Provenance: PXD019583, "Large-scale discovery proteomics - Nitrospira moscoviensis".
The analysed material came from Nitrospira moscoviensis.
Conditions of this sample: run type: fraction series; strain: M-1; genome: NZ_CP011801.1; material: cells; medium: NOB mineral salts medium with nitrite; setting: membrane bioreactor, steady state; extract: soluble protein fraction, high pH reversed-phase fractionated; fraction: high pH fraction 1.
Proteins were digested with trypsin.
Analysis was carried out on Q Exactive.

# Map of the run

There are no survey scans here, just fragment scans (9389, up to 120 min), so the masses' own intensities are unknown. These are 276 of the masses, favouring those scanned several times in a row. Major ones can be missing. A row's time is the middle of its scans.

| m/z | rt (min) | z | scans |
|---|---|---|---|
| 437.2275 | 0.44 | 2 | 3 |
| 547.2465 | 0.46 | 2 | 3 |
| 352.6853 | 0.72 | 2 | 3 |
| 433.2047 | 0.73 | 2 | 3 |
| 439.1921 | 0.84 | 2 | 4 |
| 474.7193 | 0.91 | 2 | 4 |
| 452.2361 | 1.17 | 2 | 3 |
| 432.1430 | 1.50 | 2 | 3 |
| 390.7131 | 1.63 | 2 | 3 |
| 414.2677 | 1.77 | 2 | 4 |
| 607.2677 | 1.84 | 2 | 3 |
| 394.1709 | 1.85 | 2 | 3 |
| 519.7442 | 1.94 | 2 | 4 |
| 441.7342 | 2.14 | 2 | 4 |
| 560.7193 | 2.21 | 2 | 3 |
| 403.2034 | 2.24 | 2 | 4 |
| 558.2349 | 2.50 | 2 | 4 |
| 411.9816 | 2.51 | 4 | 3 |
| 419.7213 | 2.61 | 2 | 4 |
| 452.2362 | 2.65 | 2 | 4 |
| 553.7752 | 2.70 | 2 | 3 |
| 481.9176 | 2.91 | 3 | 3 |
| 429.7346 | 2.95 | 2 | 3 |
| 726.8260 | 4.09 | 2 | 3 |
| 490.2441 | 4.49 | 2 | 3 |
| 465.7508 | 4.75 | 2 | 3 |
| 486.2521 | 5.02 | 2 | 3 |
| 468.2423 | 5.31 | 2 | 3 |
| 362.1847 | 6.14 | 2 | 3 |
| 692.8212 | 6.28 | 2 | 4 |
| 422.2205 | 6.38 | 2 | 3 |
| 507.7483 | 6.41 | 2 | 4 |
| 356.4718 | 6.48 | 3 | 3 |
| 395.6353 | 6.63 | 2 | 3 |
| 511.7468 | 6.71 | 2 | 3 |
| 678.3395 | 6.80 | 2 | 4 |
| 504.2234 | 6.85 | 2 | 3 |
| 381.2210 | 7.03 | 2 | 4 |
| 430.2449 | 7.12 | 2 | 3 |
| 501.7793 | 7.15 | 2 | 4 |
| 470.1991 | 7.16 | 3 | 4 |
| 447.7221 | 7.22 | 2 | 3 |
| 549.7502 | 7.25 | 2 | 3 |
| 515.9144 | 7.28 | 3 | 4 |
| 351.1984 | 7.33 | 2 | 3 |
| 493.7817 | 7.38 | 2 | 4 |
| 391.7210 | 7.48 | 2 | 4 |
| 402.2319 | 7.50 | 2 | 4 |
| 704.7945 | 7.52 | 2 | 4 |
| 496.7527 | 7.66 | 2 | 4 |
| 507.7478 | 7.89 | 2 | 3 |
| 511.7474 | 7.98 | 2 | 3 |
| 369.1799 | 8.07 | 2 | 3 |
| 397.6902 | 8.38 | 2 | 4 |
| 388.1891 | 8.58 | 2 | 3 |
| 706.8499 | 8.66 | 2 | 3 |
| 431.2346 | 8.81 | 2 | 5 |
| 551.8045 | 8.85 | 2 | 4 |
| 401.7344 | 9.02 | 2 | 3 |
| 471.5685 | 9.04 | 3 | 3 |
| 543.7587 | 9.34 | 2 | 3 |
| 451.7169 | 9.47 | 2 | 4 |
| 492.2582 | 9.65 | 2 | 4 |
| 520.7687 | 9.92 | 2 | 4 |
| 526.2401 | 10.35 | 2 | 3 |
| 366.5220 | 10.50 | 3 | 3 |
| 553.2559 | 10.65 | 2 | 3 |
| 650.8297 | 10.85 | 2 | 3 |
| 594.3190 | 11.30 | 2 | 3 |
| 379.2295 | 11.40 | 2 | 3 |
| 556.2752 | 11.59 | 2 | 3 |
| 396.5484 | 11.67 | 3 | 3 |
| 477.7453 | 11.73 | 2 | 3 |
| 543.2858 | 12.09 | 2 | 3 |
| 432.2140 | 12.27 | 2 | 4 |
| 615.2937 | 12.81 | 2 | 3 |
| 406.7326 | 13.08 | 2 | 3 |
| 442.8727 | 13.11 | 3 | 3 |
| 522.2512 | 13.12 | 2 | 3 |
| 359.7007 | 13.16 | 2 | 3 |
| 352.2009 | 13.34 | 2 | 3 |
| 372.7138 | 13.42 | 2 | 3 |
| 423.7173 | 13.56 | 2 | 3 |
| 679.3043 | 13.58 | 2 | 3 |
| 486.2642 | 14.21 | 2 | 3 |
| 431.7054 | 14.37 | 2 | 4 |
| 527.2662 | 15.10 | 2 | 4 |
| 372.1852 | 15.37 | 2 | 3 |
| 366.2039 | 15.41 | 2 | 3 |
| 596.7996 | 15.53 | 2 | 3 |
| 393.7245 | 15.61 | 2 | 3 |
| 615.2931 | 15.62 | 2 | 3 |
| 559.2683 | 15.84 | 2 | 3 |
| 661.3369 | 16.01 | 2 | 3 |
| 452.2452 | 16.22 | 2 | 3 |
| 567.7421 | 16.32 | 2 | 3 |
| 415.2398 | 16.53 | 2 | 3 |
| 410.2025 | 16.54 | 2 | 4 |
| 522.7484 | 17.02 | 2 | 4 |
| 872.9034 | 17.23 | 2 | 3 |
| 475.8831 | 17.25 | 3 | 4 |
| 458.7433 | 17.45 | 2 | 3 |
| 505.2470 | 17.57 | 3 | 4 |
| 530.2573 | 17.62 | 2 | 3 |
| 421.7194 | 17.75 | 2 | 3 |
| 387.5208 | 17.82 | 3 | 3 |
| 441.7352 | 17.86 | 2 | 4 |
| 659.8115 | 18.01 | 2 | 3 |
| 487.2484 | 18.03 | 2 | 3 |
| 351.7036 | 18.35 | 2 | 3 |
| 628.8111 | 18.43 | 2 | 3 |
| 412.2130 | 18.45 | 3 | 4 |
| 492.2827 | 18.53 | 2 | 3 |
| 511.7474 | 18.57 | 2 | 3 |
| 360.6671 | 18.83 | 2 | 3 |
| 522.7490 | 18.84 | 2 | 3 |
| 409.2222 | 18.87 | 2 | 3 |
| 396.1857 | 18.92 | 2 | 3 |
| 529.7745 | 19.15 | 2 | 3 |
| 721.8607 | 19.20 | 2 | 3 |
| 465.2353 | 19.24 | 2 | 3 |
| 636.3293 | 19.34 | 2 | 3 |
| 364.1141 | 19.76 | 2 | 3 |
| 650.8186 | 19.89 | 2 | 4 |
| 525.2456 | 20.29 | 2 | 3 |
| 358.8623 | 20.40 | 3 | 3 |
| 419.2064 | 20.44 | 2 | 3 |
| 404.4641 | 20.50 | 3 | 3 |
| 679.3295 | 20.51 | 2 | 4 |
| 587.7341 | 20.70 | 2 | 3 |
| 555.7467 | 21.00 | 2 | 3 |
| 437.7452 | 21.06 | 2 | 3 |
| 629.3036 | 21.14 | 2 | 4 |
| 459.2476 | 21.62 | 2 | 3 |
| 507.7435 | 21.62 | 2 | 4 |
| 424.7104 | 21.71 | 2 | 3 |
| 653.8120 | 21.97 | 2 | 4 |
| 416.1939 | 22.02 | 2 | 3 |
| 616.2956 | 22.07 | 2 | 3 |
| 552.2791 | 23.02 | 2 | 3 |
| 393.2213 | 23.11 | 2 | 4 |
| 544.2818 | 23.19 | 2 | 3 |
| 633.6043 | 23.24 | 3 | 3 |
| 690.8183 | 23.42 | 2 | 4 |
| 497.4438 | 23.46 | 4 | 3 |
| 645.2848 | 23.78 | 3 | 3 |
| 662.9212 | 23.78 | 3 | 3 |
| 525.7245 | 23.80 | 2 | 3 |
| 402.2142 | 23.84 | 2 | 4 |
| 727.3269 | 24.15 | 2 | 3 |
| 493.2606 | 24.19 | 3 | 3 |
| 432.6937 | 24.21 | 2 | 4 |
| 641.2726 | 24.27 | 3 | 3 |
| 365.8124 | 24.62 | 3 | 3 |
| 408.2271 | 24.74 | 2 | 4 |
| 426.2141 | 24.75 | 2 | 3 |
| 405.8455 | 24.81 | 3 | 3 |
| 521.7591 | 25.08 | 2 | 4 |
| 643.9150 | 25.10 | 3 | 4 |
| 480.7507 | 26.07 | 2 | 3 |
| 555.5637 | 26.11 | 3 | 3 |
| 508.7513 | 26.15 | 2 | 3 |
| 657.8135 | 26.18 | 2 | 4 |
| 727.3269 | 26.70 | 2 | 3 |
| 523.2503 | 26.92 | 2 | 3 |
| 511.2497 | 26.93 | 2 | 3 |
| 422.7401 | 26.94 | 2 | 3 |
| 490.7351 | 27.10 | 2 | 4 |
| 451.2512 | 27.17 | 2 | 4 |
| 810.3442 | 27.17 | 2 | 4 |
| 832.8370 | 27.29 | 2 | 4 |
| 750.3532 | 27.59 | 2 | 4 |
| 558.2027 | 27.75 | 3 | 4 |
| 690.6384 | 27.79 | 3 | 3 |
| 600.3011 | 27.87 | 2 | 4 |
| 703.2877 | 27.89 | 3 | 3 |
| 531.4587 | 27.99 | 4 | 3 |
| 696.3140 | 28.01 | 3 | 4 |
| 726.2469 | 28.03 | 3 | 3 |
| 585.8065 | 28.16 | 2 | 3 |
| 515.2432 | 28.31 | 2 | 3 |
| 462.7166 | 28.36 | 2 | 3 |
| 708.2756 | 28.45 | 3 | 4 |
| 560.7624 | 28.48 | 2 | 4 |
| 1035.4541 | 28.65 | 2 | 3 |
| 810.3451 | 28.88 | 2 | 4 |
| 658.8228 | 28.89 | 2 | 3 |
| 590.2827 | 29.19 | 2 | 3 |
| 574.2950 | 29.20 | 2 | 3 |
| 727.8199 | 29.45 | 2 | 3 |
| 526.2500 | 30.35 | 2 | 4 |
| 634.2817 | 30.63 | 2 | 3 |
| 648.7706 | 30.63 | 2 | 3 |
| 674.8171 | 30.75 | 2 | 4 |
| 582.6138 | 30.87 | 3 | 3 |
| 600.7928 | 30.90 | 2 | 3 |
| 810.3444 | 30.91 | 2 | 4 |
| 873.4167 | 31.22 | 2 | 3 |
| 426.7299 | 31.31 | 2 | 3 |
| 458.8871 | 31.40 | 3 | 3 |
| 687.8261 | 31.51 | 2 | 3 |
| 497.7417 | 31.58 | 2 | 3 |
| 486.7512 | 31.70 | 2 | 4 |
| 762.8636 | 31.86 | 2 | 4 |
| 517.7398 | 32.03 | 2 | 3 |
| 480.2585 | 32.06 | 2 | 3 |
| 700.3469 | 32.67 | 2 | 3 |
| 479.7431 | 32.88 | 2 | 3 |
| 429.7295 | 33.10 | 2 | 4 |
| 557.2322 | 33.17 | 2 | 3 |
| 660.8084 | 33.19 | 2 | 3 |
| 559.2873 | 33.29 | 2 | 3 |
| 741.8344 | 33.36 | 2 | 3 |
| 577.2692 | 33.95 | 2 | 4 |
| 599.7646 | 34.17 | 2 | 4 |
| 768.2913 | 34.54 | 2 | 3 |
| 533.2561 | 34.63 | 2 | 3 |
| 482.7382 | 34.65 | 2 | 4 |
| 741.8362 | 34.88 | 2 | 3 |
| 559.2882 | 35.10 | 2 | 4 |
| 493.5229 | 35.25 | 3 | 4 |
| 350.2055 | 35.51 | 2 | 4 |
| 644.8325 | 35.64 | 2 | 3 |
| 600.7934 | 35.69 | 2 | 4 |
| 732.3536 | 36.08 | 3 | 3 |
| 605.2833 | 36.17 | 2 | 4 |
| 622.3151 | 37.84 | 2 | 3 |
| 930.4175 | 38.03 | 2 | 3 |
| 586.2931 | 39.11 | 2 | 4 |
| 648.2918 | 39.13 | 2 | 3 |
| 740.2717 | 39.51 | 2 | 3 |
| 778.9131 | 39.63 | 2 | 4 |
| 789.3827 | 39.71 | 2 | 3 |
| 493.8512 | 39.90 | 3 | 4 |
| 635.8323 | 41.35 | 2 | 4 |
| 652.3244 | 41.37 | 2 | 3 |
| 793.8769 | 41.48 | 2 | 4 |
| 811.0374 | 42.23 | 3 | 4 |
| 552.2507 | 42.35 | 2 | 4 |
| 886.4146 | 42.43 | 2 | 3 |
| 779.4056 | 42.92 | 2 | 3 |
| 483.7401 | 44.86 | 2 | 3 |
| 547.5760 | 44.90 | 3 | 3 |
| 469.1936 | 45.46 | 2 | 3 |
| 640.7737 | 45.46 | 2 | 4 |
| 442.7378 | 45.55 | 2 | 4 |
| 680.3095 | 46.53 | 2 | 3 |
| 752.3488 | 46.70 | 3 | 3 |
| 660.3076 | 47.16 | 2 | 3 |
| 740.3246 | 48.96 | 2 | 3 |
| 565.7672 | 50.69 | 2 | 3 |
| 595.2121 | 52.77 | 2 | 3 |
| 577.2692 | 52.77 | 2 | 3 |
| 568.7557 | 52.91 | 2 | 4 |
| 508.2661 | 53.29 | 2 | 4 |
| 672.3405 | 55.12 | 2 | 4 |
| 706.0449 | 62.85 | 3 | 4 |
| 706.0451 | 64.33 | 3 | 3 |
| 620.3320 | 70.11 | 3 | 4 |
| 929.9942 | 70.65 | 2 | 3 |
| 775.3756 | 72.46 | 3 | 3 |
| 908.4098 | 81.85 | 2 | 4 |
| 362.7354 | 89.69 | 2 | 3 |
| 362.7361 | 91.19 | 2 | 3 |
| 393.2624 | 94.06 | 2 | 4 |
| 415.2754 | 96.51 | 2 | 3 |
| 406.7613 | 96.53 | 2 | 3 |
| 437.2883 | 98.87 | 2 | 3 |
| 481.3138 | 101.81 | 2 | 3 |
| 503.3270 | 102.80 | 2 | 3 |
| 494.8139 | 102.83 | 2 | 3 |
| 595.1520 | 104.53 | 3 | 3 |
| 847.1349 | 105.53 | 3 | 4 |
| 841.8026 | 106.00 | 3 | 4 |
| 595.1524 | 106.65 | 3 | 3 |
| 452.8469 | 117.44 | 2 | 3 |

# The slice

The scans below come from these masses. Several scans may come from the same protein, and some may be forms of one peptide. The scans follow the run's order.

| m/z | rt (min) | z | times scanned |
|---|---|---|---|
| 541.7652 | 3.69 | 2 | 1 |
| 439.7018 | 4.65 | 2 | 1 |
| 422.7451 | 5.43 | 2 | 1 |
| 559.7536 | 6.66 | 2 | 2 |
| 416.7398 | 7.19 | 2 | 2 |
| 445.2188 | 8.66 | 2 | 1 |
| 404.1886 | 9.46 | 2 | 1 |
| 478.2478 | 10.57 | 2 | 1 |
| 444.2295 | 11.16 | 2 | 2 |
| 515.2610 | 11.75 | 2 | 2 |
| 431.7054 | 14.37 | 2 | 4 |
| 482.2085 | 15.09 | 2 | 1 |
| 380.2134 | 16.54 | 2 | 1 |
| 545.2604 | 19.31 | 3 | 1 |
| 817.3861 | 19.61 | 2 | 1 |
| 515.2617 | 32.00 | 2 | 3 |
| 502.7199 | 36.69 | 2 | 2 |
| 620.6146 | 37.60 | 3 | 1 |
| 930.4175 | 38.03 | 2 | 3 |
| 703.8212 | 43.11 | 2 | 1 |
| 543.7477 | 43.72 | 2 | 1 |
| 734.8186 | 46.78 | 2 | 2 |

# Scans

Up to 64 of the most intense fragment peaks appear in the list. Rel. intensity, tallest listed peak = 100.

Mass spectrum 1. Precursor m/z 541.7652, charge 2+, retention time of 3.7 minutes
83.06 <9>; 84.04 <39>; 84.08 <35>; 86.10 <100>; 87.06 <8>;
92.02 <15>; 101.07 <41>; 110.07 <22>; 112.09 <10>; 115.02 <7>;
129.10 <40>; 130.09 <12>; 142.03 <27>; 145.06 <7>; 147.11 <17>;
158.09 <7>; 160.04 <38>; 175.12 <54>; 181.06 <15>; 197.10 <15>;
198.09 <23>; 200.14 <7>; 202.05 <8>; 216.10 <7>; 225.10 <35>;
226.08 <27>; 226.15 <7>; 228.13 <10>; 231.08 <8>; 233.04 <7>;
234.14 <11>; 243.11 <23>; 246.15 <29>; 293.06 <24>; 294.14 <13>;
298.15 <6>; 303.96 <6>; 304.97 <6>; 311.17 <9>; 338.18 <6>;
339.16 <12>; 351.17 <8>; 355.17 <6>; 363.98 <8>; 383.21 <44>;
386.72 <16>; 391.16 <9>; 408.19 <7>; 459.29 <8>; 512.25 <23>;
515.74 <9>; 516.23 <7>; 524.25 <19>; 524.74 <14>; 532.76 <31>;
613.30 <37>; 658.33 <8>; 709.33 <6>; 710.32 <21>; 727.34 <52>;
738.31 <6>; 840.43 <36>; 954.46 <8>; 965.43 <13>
Call: QNLNTEHAR
Probability: 99%
Assignments: 86.10 is immonium L/I, 175.12 is y1, 727.34 is y6, 383.21 is y3, 101.07 is a1, 84.04 is immonium E-H2O, 613.30 is y5, 840.43 is y7, 225.10 is b2-H2O, 532.76 is prec-H2O++, 246.15 is y2, 226.08 is b2-NH3, 243.11 is b2, 512.25 is y4, 198.09 is NT-H2O internal, 110.07 is immonium H, 710.32 is y6-NH3, 339.16 is b3-NH3, 112.09 is immonium R-NH3, 228.13 is NL internal, 87.06 is immonium N, 954.46 is y8, 200.14 is NL-CO internal, 216.10 is NT internal, 158.09 is y1-NH3, 338.18 is b3-H2O, 355.17 is y6-H2O++, 298.15 is y5-H2O++

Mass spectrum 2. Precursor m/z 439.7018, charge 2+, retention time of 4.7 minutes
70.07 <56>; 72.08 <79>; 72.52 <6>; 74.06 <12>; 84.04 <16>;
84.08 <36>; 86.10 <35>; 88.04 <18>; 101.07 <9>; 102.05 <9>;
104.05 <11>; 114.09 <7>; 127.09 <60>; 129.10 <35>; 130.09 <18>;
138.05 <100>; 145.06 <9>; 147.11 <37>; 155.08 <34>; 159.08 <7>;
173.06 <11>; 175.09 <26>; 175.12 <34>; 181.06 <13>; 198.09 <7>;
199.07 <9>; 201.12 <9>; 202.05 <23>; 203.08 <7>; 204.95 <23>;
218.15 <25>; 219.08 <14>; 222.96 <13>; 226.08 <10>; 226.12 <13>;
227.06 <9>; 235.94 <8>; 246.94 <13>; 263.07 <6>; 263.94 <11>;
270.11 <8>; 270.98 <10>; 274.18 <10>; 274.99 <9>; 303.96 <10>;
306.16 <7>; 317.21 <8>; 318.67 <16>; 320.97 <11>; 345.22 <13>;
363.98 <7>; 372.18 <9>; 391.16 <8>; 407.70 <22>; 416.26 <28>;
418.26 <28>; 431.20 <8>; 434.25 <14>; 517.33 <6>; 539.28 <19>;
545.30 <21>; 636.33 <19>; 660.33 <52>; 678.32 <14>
Call: AM[Oxidation]DEAAVR
Probability: 99%
Assignments: 72.08 is immonium V, 660.33 is y6, 175.12 is y1, 155.08 is b2-CH4SO, 416.26 is y4, 407.70 is prec-CH4SO++, 545.30 is y5, 88.04 is immonium D, 84.04 is immonium E-H2O, 219.08 is b2, 345.22 is y3, 104.05 is immonium M, 274.18 is y2, 102.05 is immonium E, 270.11 is b3-CH4SO

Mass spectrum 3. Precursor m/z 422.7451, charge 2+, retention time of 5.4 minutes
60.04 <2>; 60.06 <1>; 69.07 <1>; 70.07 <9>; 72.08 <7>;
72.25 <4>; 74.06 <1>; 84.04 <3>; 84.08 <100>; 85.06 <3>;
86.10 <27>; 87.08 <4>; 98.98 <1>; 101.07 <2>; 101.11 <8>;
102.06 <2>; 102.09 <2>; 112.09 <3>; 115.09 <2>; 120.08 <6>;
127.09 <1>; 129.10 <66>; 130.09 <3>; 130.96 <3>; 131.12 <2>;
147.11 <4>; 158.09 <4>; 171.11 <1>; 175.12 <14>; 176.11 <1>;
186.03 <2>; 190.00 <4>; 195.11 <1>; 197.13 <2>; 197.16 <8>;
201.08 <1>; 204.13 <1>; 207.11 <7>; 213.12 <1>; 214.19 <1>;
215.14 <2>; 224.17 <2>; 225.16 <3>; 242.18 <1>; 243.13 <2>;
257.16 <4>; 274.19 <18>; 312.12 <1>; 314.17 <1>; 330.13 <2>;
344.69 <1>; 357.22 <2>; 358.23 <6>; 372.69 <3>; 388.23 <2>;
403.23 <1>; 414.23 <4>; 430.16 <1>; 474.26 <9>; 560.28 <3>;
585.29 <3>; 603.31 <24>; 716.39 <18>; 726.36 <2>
Call: KLEAEVR
Probability: 99%
Assignments: 84.08 is immonium K-NH3, 86.10 is immonium L/I, 603.31 is y5, 274.19 is y2, 716.39 is y6, 175.12 is y1, 474.26 is y4, 101.11 is a1, 72.08 is immonium V, 414.23 is prec-NH3++, 158.09 is y1-NH3, 257.16 is y2-NH3, 112.09 is immonium R-NH3, 225.16 is b2-NH3, 585.29 is y5-H2O, 84.04 is immonium E-H2O, 102.06 is immonium E, 224.17 is b2-H2O, 330.13 is EAE internal, 242.18 is b2, 403.23 is y3, 214.19 is a2, 213.12 is b4-NH3++, 312.12 is EAE-H2O internal, 314.17 is LEA internal

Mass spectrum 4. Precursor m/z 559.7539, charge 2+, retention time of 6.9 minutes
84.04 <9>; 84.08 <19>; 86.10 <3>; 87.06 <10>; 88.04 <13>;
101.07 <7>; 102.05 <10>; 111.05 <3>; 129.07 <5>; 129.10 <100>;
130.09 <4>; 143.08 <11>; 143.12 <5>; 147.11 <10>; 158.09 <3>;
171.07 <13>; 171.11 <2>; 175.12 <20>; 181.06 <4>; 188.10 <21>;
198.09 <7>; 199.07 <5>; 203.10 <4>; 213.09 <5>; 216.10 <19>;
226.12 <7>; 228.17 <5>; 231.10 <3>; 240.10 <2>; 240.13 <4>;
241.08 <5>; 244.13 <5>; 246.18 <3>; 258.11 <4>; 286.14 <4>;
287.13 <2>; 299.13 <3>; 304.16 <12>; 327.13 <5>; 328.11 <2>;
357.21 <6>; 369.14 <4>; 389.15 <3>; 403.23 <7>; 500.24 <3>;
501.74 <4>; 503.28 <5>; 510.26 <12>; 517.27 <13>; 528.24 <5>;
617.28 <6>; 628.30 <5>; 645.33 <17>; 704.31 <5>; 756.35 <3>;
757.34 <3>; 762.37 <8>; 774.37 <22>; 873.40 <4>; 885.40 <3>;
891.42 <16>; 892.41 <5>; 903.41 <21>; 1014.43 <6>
Call: NTEEQNVER
Probability: 99%
Assignments: 774.37 is y6, 903.41 is y7, 188.10 is a2, 175.12 is y1, 216.10 is b2, 645.33 is y5, 517.27 is y4, 304.16 is y2, 102.05 is immonium E, 87.06 is a1, 84.04 is immonium E-H2O, 101.07 is immonium Q, 403.23 is y3, 198.09 is b2-H2O, 327.13 is b3-H2O, 628.30 is y5-NH3, 199.07 is b2-NH3, 885.40 is y7-H2O, 158.09 is y1-NH3, 757.34 is y6-NH3, 500.24 is y4-NH3, 287.13 is y2-NH3, 328.11 is b3-NH3

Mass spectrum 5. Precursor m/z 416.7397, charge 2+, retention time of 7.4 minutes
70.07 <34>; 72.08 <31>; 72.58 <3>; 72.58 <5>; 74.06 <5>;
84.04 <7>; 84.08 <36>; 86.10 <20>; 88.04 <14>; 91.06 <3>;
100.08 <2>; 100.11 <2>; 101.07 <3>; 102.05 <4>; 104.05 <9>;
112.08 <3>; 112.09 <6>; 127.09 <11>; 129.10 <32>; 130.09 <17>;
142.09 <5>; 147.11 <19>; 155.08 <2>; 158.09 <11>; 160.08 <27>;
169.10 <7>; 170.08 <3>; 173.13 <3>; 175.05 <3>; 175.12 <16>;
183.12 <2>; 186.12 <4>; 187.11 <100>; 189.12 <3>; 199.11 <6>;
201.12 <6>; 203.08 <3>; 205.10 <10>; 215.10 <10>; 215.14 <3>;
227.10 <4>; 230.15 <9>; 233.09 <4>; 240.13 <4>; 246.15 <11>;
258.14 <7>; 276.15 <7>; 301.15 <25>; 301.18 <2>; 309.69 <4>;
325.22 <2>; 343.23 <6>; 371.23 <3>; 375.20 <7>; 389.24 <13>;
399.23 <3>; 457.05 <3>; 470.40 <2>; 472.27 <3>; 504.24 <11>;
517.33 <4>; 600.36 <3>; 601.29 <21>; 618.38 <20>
Call: DVTKLEK
Probability: 98%
Assignments: 187.11 is a2, 84.08 is immonium K-NH3, 129.10 is y1-H2O, 72.08 is immonium V, 86.10 is immonium L/I, 618.38 is y5, 147.11 is y1, 130.09 is y1-NH3, 88.04 is a1, 389.24 is y3, 215.10 is b2, 230.15 is TK internal, 276.15 is y2, 258.14 is y2-H2O, 84.04 is immonium E-H2O, 343.23 is TKL internal, 201.12 is VT internal, 74.06 is immonium T, 517.33 is y4, 309.69 is y5++, 102.05 is immonium E, 600.36 is y5-H2O, 173.13 is VT-CO internal, 472.27 is TKLE internal, 371.23 is y3-H2O, 301.18 is y5-NH3++, 325.22 is TKL-H2O internal

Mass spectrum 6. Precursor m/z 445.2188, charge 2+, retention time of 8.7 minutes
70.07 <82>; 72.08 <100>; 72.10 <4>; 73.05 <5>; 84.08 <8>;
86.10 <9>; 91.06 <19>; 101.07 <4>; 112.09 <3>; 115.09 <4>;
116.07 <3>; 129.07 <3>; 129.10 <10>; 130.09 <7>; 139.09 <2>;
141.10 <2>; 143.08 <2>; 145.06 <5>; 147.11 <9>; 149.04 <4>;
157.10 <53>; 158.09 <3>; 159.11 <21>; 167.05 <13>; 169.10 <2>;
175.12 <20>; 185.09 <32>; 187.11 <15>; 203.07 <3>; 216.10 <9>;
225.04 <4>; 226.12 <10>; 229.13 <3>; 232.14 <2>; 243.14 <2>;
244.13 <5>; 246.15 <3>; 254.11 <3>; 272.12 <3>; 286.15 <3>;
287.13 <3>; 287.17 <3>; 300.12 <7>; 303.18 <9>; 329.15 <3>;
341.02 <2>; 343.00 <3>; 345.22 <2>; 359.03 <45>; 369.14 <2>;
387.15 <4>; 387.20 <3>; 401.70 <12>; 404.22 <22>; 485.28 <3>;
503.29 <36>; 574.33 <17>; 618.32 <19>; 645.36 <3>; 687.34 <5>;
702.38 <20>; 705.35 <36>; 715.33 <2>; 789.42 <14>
Call: SPSDVTGAR
Probability: 99%
Assignments: 72.08 is immonium V, 70.07 is immonium P, 157.10 is a2, 705.35 is y7, 503.29 is y5, 185.09 is b2, 404.22 is y4, 175.12 is y1, 618.32 is y6, 401.70 is y8++, 303.18 is y3, 300.12 is PSD internal, 244.13 is a3, 687.34 is y7-H2O, 387.15 is b4, 101.07 is GA-CO internal, 112.09 is immonium R-NH3, 229.13 is y2-NH3, 246.15 is y2, 387.20 is y4-NH3, 129.07 is GA internal, 272.12 is b3, 203.07 is SD internal, 286.15 is y3-NH3, 254.11 is b3-H2O, 485.28 is y5-H2O, 158.09 is y1-NH3, 369.14 is b4-H2O, 715.33 is b8, 243.14 is y5-H2O++
Looks chimeric with: VSGAAGTVAR [z=2] - 187.11 is b2, 345.22 is y3, 574.33 is y6, 645.36 is y7, 702.38 is y8, 789.42 is y9

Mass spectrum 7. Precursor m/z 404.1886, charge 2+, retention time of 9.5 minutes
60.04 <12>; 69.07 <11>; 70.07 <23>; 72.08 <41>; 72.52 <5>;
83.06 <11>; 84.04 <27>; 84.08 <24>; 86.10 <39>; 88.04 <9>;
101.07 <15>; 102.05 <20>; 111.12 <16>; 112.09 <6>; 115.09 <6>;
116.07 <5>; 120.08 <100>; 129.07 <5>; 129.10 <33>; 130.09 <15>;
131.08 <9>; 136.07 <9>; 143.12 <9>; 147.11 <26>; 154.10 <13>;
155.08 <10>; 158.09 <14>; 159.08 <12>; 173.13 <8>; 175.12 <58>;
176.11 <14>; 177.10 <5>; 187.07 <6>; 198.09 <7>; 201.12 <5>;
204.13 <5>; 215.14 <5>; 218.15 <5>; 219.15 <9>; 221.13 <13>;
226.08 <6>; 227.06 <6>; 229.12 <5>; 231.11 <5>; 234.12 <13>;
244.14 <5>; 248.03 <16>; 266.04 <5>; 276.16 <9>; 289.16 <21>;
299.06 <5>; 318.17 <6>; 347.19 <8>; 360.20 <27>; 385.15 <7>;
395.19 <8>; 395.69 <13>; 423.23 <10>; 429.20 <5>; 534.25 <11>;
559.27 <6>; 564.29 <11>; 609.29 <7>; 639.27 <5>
Call: QDGFAGGR
Probability: 95%
Assignments: 120.08 is immonium F, 175.12 is y1, 84.04 is immonium Q-NH3, 360.20 is y4, 289.16 is y3, 101.07 is a1, 158.09 is y1-NH3, 564.29 is y6, 88.04 is immonium D, 395.19 is prec-H2O++, 227.06 is b2-NH3, 112.09 is immonium R-NH3, 226.08 is b2-H2O

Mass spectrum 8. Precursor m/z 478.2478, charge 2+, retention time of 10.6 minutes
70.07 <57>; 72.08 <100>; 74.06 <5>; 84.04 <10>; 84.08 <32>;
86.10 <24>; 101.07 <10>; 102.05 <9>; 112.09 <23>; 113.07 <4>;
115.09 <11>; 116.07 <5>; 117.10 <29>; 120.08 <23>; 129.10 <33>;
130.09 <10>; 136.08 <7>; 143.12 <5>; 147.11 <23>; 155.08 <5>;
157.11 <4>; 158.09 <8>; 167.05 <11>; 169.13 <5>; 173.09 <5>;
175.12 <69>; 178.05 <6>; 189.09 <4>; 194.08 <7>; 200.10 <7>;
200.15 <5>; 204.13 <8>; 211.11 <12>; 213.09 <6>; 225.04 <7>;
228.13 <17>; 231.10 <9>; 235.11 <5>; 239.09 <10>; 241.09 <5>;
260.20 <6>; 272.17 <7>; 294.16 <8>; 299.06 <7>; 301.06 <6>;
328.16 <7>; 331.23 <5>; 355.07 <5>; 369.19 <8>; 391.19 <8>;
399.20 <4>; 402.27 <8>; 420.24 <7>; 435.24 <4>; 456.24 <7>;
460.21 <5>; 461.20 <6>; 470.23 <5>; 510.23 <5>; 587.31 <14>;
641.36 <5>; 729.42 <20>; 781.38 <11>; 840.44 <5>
Call: [Gln->pyro-Glu]-QTRPVTDR
Probability: 90%
Assignments: 72.08 is immonium V, 175.12 is y1, 70.07 is immonium P, 112.09 is immonium R-NH3, 587.31 is y5, 781.38 is b7, 101.07 is immonium Q, 84.04 is a1, 294.16 is y5++, 158.09 is y1-NH3, 391.19 is y3, 369.19 is b3, 213.09 is b2, 74.06 is immonium T, 157.11 is y1-H2O

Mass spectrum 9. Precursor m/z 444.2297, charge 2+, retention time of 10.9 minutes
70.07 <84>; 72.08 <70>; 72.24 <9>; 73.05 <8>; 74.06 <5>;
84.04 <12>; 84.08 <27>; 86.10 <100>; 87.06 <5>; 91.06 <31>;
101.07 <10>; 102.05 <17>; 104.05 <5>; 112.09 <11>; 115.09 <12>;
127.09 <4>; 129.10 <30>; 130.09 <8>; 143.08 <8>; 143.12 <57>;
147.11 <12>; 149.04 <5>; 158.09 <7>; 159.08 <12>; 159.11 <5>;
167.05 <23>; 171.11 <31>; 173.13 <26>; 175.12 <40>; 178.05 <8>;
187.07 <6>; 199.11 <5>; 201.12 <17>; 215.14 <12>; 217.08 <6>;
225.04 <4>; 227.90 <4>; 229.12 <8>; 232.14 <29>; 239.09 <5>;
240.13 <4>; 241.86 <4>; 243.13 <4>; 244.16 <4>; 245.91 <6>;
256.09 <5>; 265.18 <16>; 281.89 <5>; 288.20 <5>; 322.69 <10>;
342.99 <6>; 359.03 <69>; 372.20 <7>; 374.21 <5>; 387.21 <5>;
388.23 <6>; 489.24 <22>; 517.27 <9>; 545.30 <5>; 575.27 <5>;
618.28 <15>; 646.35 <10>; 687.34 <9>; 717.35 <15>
Call: AVVEAADGR
Probability: 98%
Assignments: 72.08 is immonium V, 143.12 is a2, 175.12 is y1, 171.11 is b2, 232.14 is y2, 489.24 is y5, 102.05 is immonium E, 618.28 is y6, 717.35 is y7, 84.04 is immonium E-H2O, 112.09 is immonium R-NH3, 158.09 is y1-NH3

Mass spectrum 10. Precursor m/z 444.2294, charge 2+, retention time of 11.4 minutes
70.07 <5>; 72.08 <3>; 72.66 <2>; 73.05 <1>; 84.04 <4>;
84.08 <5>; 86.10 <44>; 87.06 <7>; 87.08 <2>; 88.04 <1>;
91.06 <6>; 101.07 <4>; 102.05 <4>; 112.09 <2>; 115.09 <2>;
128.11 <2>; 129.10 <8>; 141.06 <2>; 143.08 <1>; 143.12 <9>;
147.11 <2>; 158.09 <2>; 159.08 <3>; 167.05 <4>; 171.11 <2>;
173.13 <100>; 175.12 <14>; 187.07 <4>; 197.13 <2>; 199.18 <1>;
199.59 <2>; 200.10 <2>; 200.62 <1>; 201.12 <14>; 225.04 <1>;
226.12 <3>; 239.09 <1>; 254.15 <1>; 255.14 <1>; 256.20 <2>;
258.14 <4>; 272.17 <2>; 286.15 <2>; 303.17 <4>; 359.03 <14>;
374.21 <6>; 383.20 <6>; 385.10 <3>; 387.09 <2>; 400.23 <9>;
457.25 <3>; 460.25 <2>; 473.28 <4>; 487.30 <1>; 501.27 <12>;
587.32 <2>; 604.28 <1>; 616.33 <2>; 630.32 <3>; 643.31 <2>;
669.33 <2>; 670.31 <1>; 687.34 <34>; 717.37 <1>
Call: SLGETPQR
Probability: 99%
Assignments: 173.13 is a2, 86.10 is immonium L/I, 687.34 is y6, 175.12 is y1, 201.12 is b2, 501.27 is y4, 143.12 is LG-CO internal, 400.23 is y3, 383.20 is y3-NH3, 70.07 is immonium P, 187.07 is GE internal, 258.14 is b3, 84.04 is immonium E-H2O, 101.07 is immonium Q, 303.17 is y2, 102.05 is immonium E, 630.32 is y5, 159.08 is GE-CO internal, 226.12 is PQ internal, 112.09 is immonium R-NH3, 158.09 is y1-NH3, 286.15 is y2-NH3, 669.33 is y6-H2O, 171.11 is LG internal, 670.31 is y6-NH3

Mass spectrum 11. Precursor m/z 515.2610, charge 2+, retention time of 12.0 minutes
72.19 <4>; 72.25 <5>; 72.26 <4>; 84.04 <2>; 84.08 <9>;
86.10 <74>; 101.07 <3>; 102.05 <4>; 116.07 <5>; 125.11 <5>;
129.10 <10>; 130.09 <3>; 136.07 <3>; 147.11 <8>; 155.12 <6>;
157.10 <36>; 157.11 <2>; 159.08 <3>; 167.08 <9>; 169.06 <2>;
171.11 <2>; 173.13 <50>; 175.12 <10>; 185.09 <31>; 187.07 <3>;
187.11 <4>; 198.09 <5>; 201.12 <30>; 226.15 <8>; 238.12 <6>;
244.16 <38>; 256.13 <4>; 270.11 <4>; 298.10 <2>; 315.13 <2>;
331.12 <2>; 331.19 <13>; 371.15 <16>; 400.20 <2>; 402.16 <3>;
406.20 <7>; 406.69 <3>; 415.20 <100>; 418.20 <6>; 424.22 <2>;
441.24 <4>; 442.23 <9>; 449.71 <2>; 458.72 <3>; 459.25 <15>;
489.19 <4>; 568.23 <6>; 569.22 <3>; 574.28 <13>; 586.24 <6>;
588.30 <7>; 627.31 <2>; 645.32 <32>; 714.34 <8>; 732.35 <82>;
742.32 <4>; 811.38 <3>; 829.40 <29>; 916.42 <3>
Call: LSPSADQSPK
Probability: 99%
Assignments: 415.20 is y8++, 732.35 is y7, 86.10 is immonium L/I, 173.13 is a2, 244.16 is y2, 157.10 is SP-CO internal, 645.32 is y6, 185.09 is SP internal, 201.12 is b2, 829.40 is y8, 371.15 is PSAD internal, 459.25 is y4, 574.28 is y5, 331.19 is y3, 129.10 is y1-H2O, 167.08 is SP-H2O internal, 84.08 is immonium K-NH3, 442.23 is y4-NH3, 226.15 is y2-H2O, 714.34 is y7-H2O, 147.11 is y1, 406.20 is y8-H2O++, 238.12 is PSA-H2O internal, 586.24 is PSADQS internal, 256.13 is PSA internal, 441.24 is y4-H2O, 159.08 is SA internal, 187.07 is AD internal, 130.09 is y1-NH3, 916.42 is y9, 101.07 is immonium Q, 402.16 is SADQ internal, 458.72 is y9++, 84.04 is immonium Q-NH3, 449.71 is y9-H2O++, 331.12 is DQS internal, 315.13 is ADQ internal, 627.31 is y6-H2O

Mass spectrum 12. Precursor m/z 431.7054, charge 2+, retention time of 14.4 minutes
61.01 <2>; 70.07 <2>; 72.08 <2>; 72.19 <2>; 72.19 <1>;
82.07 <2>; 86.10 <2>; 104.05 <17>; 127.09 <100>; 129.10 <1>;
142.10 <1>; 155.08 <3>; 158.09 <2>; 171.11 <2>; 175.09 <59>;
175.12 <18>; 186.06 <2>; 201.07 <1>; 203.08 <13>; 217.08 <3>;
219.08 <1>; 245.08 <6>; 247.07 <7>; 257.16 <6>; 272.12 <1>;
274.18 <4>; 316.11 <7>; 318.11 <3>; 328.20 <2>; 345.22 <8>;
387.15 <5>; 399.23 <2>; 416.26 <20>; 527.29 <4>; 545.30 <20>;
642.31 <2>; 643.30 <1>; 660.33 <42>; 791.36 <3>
Against scan 2, this peptide measures about 15.99 Da lighter. The peaks in common include that scan's y1, y2, y3, y4, y5 and y6. Moved by the same mass: scan 2's b2 to 203.08.
Call: AMDEAAVR
Probability: 99%
Assignments: 175.09 is a2, 660.33 is y6, 545.30 is y5, 416.26 is y4, 175.12 is y1, 104.05 is immonium M, 203.08 is b2, 345.22 is y3, 316.11 is DEA internal, 247.07 is MD internal, 257.16 is y2-NH3, 245.08 is DE internal, 387.15 is DEAA internal, 527.29 is y5-H2O, 274.18 is y2, 318.11 is b3, 217.08 is DE-CO internal, 791.36 is y7, 72.08 is immonium V, 328.20 is y3-NH3, 158.09 is y1-NH3, 642.31 is y6-H2O, 171.11 is AV internal, 399.23 is y4-NH3, 643.30 is y6-NH3, 219.08 is MD-CO internal, 272.12 is EAA internal

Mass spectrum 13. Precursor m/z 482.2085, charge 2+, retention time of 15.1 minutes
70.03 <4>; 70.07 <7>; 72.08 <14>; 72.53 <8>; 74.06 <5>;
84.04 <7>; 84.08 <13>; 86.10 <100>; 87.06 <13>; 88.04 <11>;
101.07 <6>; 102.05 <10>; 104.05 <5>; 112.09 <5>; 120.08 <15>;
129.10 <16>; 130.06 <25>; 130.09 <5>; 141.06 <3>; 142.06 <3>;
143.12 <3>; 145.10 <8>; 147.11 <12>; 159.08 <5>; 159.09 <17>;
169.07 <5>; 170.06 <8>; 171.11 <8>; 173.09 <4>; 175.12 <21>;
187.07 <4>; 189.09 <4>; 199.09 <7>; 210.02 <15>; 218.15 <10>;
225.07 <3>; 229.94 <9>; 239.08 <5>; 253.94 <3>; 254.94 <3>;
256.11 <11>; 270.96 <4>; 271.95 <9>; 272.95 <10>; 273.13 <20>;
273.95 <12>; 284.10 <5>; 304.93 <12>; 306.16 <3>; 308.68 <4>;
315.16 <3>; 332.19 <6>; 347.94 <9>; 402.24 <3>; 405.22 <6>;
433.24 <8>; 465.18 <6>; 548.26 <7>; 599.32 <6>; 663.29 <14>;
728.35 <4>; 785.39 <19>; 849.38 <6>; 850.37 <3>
Call: NWDDTNAK
Probability: 99%
Assignments: 273.13 is a2, 159.09 is immonium W, 129.10 is y1-H2O, 663.29 is y6, 87.06 is a1, 84.08 is immonium K-NH3, 147.11 is y1, 88.04 is immonium D, 218.15 is y2, 433.24 is y4, 548.26 is y5, 849.38 is y7, 332.19 is y3, 130.09 is y1-NH3, 74.06 is immonium T, 284.10 is b2-NH3, 315.16 is y3-NH3

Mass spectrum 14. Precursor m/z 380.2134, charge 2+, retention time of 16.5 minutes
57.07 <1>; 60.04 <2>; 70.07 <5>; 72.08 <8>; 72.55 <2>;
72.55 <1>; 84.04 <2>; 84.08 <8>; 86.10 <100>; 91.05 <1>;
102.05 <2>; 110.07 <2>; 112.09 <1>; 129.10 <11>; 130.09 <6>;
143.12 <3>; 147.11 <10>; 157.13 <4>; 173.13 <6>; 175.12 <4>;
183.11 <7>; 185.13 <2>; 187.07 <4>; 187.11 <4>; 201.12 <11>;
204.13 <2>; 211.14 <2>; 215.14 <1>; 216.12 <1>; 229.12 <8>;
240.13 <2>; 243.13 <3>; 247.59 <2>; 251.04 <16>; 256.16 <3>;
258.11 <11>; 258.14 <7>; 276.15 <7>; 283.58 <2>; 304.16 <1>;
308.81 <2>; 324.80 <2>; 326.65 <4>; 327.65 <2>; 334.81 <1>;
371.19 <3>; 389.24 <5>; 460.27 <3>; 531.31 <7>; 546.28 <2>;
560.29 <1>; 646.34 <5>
Call: LDAALEK
Probability: 99%
Assignments: 86.10 is immonium L/I, 258.11 is DAA internal, 201.12 is a2, 129.10 is y1-H2O, 147.11 is y1, 84.08 is immonium K-NH3, 229.12 is b2, 258.14 is y2-H2O, 531.31 is y5, 276.15 is y2, 130.09 is y1-NH3, 646.34 is y6, 389.24 is y3, 157.13 is AL-CO internal, 187.07 is DA internal, 460.27 is y4, 243.13 is LE internal, 371.19 is b4, 256.16 is AAL internal, 84.04 is immonium E-H2O, 185.13 is AL internal, 102.05 is immonium E, 215.14 is LE-CO internal

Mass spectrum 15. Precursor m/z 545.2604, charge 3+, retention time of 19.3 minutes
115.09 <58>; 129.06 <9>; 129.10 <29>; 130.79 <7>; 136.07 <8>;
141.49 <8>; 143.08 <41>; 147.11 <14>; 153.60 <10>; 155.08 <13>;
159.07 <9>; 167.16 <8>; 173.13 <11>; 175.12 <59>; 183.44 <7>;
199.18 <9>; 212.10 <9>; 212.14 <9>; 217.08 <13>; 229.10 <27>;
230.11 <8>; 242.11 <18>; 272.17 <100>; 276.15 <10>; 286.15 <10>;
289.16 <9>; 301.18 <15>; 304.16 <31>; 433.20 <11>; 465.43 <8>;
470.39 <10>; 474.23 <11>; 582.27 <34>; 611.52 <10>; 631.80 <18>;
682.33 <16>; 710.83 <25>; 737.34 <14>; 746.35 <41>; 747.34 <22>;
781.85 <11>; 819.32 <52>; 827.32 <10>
Call: AAAGTVSEATRGEEER
Probability: 99%
Assignments: 175.12 is y1, 115.09 is a2, 746.35 is y14++, 143.08 is b2, 582.27 is y10++, 304.16 is y2, 710.83 is y13++, 631.80 is y11++, 682.33 is y12++, 737.34 is y14-H2O++, 217.08 is SE internal, 474.23 is y8++, 433.20 is y3, 286.15 is y2-H2O, 129.06 is AG internal, 212.10 is AGT-H2O internal, 230.11 is AGT internal

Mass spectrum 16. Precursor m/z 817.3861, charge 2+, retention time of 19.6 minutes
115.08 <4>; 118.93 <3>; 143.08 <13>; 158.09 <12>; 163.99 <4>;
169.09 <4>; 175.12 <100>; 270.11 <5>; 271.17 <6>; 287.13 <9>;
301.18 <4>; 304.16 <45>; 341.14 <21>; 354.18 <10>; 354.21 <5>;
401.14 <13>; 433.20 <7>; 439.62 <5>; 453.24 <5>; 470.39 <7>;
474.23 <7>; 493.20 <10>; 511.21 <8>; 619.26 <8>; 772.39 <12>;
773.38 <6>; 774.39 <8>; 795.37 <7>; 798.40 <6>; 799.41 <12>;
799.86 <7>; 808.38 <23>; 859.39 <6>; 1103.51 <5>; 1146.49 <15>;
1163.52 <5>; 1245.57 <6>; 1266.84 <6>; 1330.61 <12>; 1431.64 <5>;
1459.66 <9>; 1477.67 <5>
The same neutral mass as scan 15, in a different charge state and at about the same time. The peaks in common include that scan's b2, y1, y2, y3 and y8++.
Call: AAAGTVSEATRGEEER
Probability: 90%
Assignments: 175.12 is y1, 304.16 is y2, 808.38 is prec-H2O++, 1146.49 is y10-NH3, 143.08 is b2, 1330.61 is b14, 158.09 is y1-NH3, 354.18 is b5-H2O, 1459.66 is b15, 287.13 is y2-NH3, 619.26 is y5, 474.23 is y8++, 433.20 is y3, 1245.57 is y11-NH3, 859.39 is y7-NH3, 453.24 is b6-H2O, 1163.52 is y10, 115.08 is a2

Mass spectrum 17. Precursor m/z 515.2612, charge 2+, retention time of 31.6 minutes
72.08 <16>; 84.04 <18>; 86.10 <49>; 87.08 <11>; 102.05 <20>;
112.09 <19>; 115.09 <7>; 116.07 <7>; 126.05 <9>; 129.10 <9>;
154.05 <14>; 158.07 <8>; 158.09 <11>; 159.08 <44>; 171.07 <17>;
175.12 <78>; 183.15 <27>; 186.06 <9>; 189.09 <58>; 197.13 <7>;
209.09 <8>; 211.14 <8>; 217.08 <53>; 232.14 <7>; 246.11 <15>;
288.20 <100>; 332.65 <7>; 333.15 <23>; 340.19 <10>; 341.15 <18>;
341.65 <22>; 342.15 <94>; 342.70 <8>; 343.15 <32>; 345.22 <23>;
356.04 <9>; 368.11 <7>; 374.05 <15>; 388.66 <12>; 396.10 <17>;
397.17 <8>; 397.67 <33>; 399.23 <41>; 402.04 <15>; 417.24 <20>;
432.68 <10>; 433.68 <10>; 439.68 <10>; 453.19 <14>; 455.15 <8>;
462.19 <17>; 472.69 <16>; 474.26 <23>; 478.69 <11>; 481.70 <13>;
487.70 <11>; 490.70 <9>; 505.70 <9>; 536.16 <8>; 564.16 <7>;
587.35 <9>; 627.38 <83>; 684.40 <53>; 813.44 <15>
Call: unassigned

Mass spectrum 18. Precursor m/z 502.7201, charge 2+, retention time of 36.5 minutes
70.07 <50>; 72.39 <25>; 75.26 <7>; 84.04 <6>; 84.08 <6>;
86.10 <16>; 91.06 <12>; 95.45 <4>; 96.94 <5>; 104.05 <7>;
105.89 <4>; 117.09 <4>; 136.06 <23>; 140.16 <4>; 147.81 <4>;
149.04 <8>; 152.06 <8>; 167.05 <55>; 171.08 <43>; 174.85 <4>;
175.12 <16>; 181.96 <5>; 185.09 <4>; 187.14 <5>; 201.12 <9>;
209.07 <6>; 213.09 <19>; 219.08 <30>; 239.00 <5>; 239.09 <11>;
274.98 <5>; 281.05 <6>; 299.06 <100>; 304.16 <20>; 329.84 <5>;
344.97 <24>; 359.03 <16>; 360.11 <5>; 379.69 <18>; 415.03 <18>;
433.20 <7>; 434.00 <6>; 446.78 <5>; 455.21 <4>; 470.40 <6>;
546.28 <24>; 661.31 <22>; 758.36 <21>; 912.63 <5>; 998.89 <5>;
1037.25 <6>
Call: DMPDIEER
Probability: 99%
Assignments: 70.07 is immonium P, 219.08 is a2, 546.28 is y4, 661.31 is y5, 758.36 is y6, 304.16 is y2, 379.69 is y6++, 86.10 is immonium L/I, 175.12 is y1, 433.20 is y3, 104.05 is immonium M, 84.04 is immonium E-H2O, 455.21 is PDIE internal

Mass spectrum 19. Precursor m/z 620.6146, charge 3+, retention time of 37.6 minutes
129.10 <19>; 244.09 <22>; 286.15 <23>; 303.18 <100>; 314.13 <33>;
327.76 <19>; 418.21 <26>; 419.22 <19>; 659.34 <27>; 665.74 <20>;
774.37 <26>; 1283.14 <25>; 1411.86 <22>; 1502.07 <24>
Call: PDTLNTNDQSDGLADQR
Probability: 90%
Assignments: 303.18 is y2, 314.13 is b3, 659.34 is y6, 774.37 is y7, 418.21 is y3, 286.15 is y2-NH3, 244.09 is DQ internal

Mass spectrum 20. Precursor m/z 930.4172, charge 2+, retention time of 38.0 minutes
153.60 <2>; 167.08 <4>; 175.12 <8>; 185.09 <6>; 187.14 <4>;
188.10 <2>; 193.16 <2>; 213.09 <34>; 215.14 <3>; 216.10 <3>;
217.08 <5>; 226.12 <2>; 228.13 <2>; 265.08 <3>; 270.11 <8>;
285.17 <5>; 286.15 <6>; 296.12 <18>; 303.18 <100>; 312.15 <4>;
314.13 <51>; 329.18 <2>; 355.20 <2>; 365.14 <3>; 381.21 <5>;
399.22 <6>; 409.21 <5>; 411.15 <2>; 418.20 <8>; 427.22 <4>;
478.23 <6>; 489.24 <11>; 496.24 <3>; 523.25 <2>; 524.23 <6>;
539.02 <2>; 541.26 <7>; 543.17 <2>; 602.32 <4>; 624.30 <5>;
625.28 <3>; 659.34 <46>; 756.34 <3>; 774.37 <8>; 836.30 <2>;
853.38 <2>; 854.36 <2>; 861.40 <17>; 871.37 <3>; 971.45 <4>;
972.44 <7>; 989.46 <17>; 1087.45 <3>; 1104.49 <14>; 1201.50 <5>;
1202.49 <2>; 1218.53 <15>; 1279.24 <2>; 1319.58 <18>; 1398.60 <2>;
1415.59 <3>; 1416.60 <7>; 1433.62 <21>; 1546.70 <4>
Same neutral mass as scan 19, at another charge and at about the same time. Shared peaks include scan 19's b3, y2, y3, y6 and y7.
Call: PDTLNTNDQSDGLADQR
Probability: 99%
Assignments: 303.18 is y2, 314.13 is b3, 659.34 is y6, 213.09 is b2, 1433.62 is y13, 296.12 is b3-H2O, 1319.58 is y12, 989.46 is y9, 861.40 is y8, 1218.53 is y11, 1104.49 is y10, 489.24 is y4, 175.12 is y1, 774.37 is y7, 418.20 is y3, 1416.60 is y13-NH3, 972.44 is y9-NH3, 541.26 is b5, 185.09 is a2, 286.15 is y2-NH3, 399.22 is a4, 524.23 is b5-NH3, 217.08 is DT internal, 285.17 is y2-H2O, 1201.50 is b11, 409.21 is b4-H2O, 624.30 is b6-H2O, 427.22 is b4, 187.14 is TL-CO internal, 1546.70 is y14, 602.32 is y5, 971.45 is y9-H2O, 216.10 is NT internal, 215.14 is TL internal, 871.37 is b8, 625.28 is b6-NH3, 756.34 is b7, 1087.45 is y10-NH3, 329.18 is TLN internal, 854.36 is b8-NH3, 523.25 is b5-H2O, 188.10 is NT-CO internal, 228.13 is LN internal

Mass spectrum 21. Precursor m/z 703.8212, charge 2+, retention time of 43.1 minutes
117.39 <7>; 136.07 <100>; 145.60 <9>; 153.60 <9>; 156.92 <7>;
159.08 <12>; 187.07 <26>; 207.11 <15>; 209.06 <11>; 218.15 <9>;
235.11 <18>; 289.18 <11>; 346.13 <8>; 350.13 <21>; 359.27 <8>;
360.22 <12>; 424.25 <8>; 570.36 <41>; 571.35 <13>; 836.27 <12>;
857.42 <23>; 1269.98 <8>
Call: GEYAEGDDPLAAAK
Probability: 90%
Assignments: 136.07 is immonium Y, 570.36 is y6, 187.07 is b2, 857.42 is y9, 350.13 is b3, 235.11 is YA internal, 207.11 is YA-CO internal, 360.22 is y4, 159.08 is a2, 289.18 is y3, 218.15 is y2

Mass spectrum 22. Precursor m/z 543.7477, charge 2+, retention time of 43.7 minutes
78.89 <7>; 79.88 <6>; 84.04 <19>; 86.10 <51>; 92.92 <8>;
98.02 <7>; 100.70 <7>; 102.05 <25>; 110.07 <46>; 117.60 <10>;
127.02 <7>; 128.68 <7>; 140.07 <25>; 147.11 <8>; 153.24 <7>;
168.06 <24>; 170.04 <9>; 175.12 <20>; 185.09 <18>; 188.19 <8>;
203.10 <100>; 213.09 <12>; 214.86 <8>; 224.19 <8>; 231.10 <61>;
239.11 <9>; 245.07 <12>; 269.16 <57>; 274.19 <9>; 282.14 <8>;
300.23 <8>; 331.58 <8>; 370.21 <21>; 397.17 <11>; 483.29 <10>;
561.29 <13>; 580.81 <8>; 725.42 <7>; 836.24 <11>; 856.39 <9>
Call: TEEDELTHI
Probability: 98%
Assignments: 203.10 is a2, 231.10 is b2, 269.16 is y2, 86.10 is immonium L/I, 110.07 is immonium H, 102.05 is immonium E, 370.21 is y3, 84.04 is immonium E-H2O, 213.09 is b2-H2O, 245.07 is ED internal, 483.29 is y4, 239.11 is TH internal, 856.39 is y7

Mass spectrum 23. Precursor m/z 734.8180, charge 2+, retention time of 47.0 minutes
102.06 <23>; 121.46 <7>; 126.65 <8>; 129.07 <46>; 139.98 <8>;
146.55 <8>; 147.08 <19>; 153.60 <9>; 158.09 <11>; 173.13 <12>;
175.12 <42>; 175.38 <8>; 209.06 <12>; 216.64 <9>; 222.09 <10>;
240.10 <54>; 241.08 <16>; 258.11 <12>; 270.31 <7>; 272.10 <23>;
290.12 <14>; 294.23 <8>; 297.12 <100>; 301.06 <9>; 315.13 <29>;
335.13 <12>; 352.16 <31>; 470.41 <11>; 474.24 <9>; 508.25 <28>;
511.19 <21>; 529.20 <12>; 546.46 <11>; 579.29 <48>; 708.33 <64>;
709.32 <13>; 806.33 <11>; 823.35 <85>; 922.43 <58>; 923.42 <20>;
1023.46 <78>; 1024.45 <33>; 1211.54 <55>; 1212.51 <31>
Call: EQGMTVDEAGFER
Probability: 99%
Assignments: 297.12 is b3-H2O, 823.35 is y7, 1023.46 is y9, 708.33 is y6, 922.43 is y8, 1211.54 is y11, 240.10 is b2-H2O, 579.29 is y5, 129.07 is AG internal, 175.12 is y1, 315.13 is b3, 508.25 is y4, 272.10 is GMT-H2O internal, 102.06 is a1, 241.08 is b2-NH3, 290.12 is GMT internal, 258.11 is b2, 529.20 is b5-H2O, 806.33 is y7-NH3, 158.09 is y1-NH3

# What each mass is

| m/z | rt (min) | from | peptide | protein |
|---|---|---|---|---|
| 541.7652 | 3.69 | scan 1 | QNLNTEHAR | HTH luxR-type domain-containing protein (A0A0K2GFT1) |
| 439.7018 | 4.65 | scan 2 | AM[Oxidation]DEAAVR | ccA1 |
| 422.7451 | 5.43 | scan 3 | KLEAEVR | alaS |
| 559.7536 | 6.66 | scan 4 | NTEEQNVER | Lipoprotein (A0A0K2GG27) |
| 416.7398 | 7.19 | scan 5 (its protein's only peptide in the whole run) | DVTKLEK | yvqK (rests on one peptide) |
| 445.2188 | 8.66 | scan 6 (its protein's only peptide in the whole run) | SPSDVTGAR | Putative Proteasome, alpha subunit (A0A0K2G8P9) (rests on one peptide) |
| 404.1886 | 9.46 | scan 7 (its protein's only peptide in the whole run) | QDGFAGGR | yibK (rests on one peptide) |
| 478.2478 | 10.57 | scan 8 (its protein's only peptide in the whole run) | [Gln->pyro-Glu]-QTRPVTDR | Uncharacterized protein (A0A0K2G967) (rests on one peptide) |
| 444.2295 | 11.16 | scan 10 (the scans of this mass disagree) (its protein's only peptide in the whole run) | SLGETPQR | folE (rests on one peptide) |
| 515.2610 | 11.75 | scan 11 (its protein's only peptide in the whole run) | LSPSADQSPK | Uncharacterized protein (A0A0K2G9N3) (rests on one peptide) |
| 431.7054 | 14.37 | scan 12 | AMDEAAVR | ccA1 |
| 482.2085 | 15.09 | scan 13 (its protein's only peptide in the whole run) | NWDDTNAK | Uncharacterized protein (A0A0K2GEK4) (rests on one peptide) |
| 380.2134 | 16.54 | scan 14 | LDAALEK | alaS |
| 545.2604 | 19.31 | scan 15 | AAAGTVSEATRGEEER | alaS |
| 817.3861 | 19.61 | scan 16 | AAAGTVSEATRGEEER | alaS |
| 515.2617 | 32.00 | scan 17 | unlabelled | - |
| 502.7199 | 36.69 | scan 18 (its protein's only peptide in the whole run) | DMPDIEER | dnaA (rests on one peptide) |
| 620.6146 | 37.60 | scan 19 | PDTLNTNDQSDGLADQR | HTH luxR-type domain-containing protein (A0A0K2GFT1) |
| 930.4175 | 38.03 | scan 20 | PDTLNTNDQSDGLADQR | HTH luxR-type domain-containing protein (A0A0K2GFT1) |
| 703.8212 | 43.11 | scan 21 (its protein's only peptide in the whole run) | GEYAEGDDPLAAAK | Phosphohydrolase (A0A0K2GBV8) (rests on one peptide) |
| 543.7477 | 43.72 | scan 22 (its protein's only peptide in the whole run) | TEEDELTHI | Uncharacterized protein (A0A0K2GH16) (rests on one peptide) |
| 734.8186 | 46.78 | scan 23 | EQGMTVDEAGFER | alaS |

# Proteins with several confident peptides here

- Scans 1, 19 and 20: 2 peptides of HTH luxR-type domain-containing protein (NITMOv2_3419, A0A0K2GFT1). These scans cover residues 2-18 and 132-140 of its 202 residues.
- Scans 3, 14, 15, 16 and 23: 4 peptides of Alanine--tRNA ligase (alaS, A0A0K2GD80). These scans cover residues 343-358, 410-422, 710-716 and 860-866 of its 877 residues.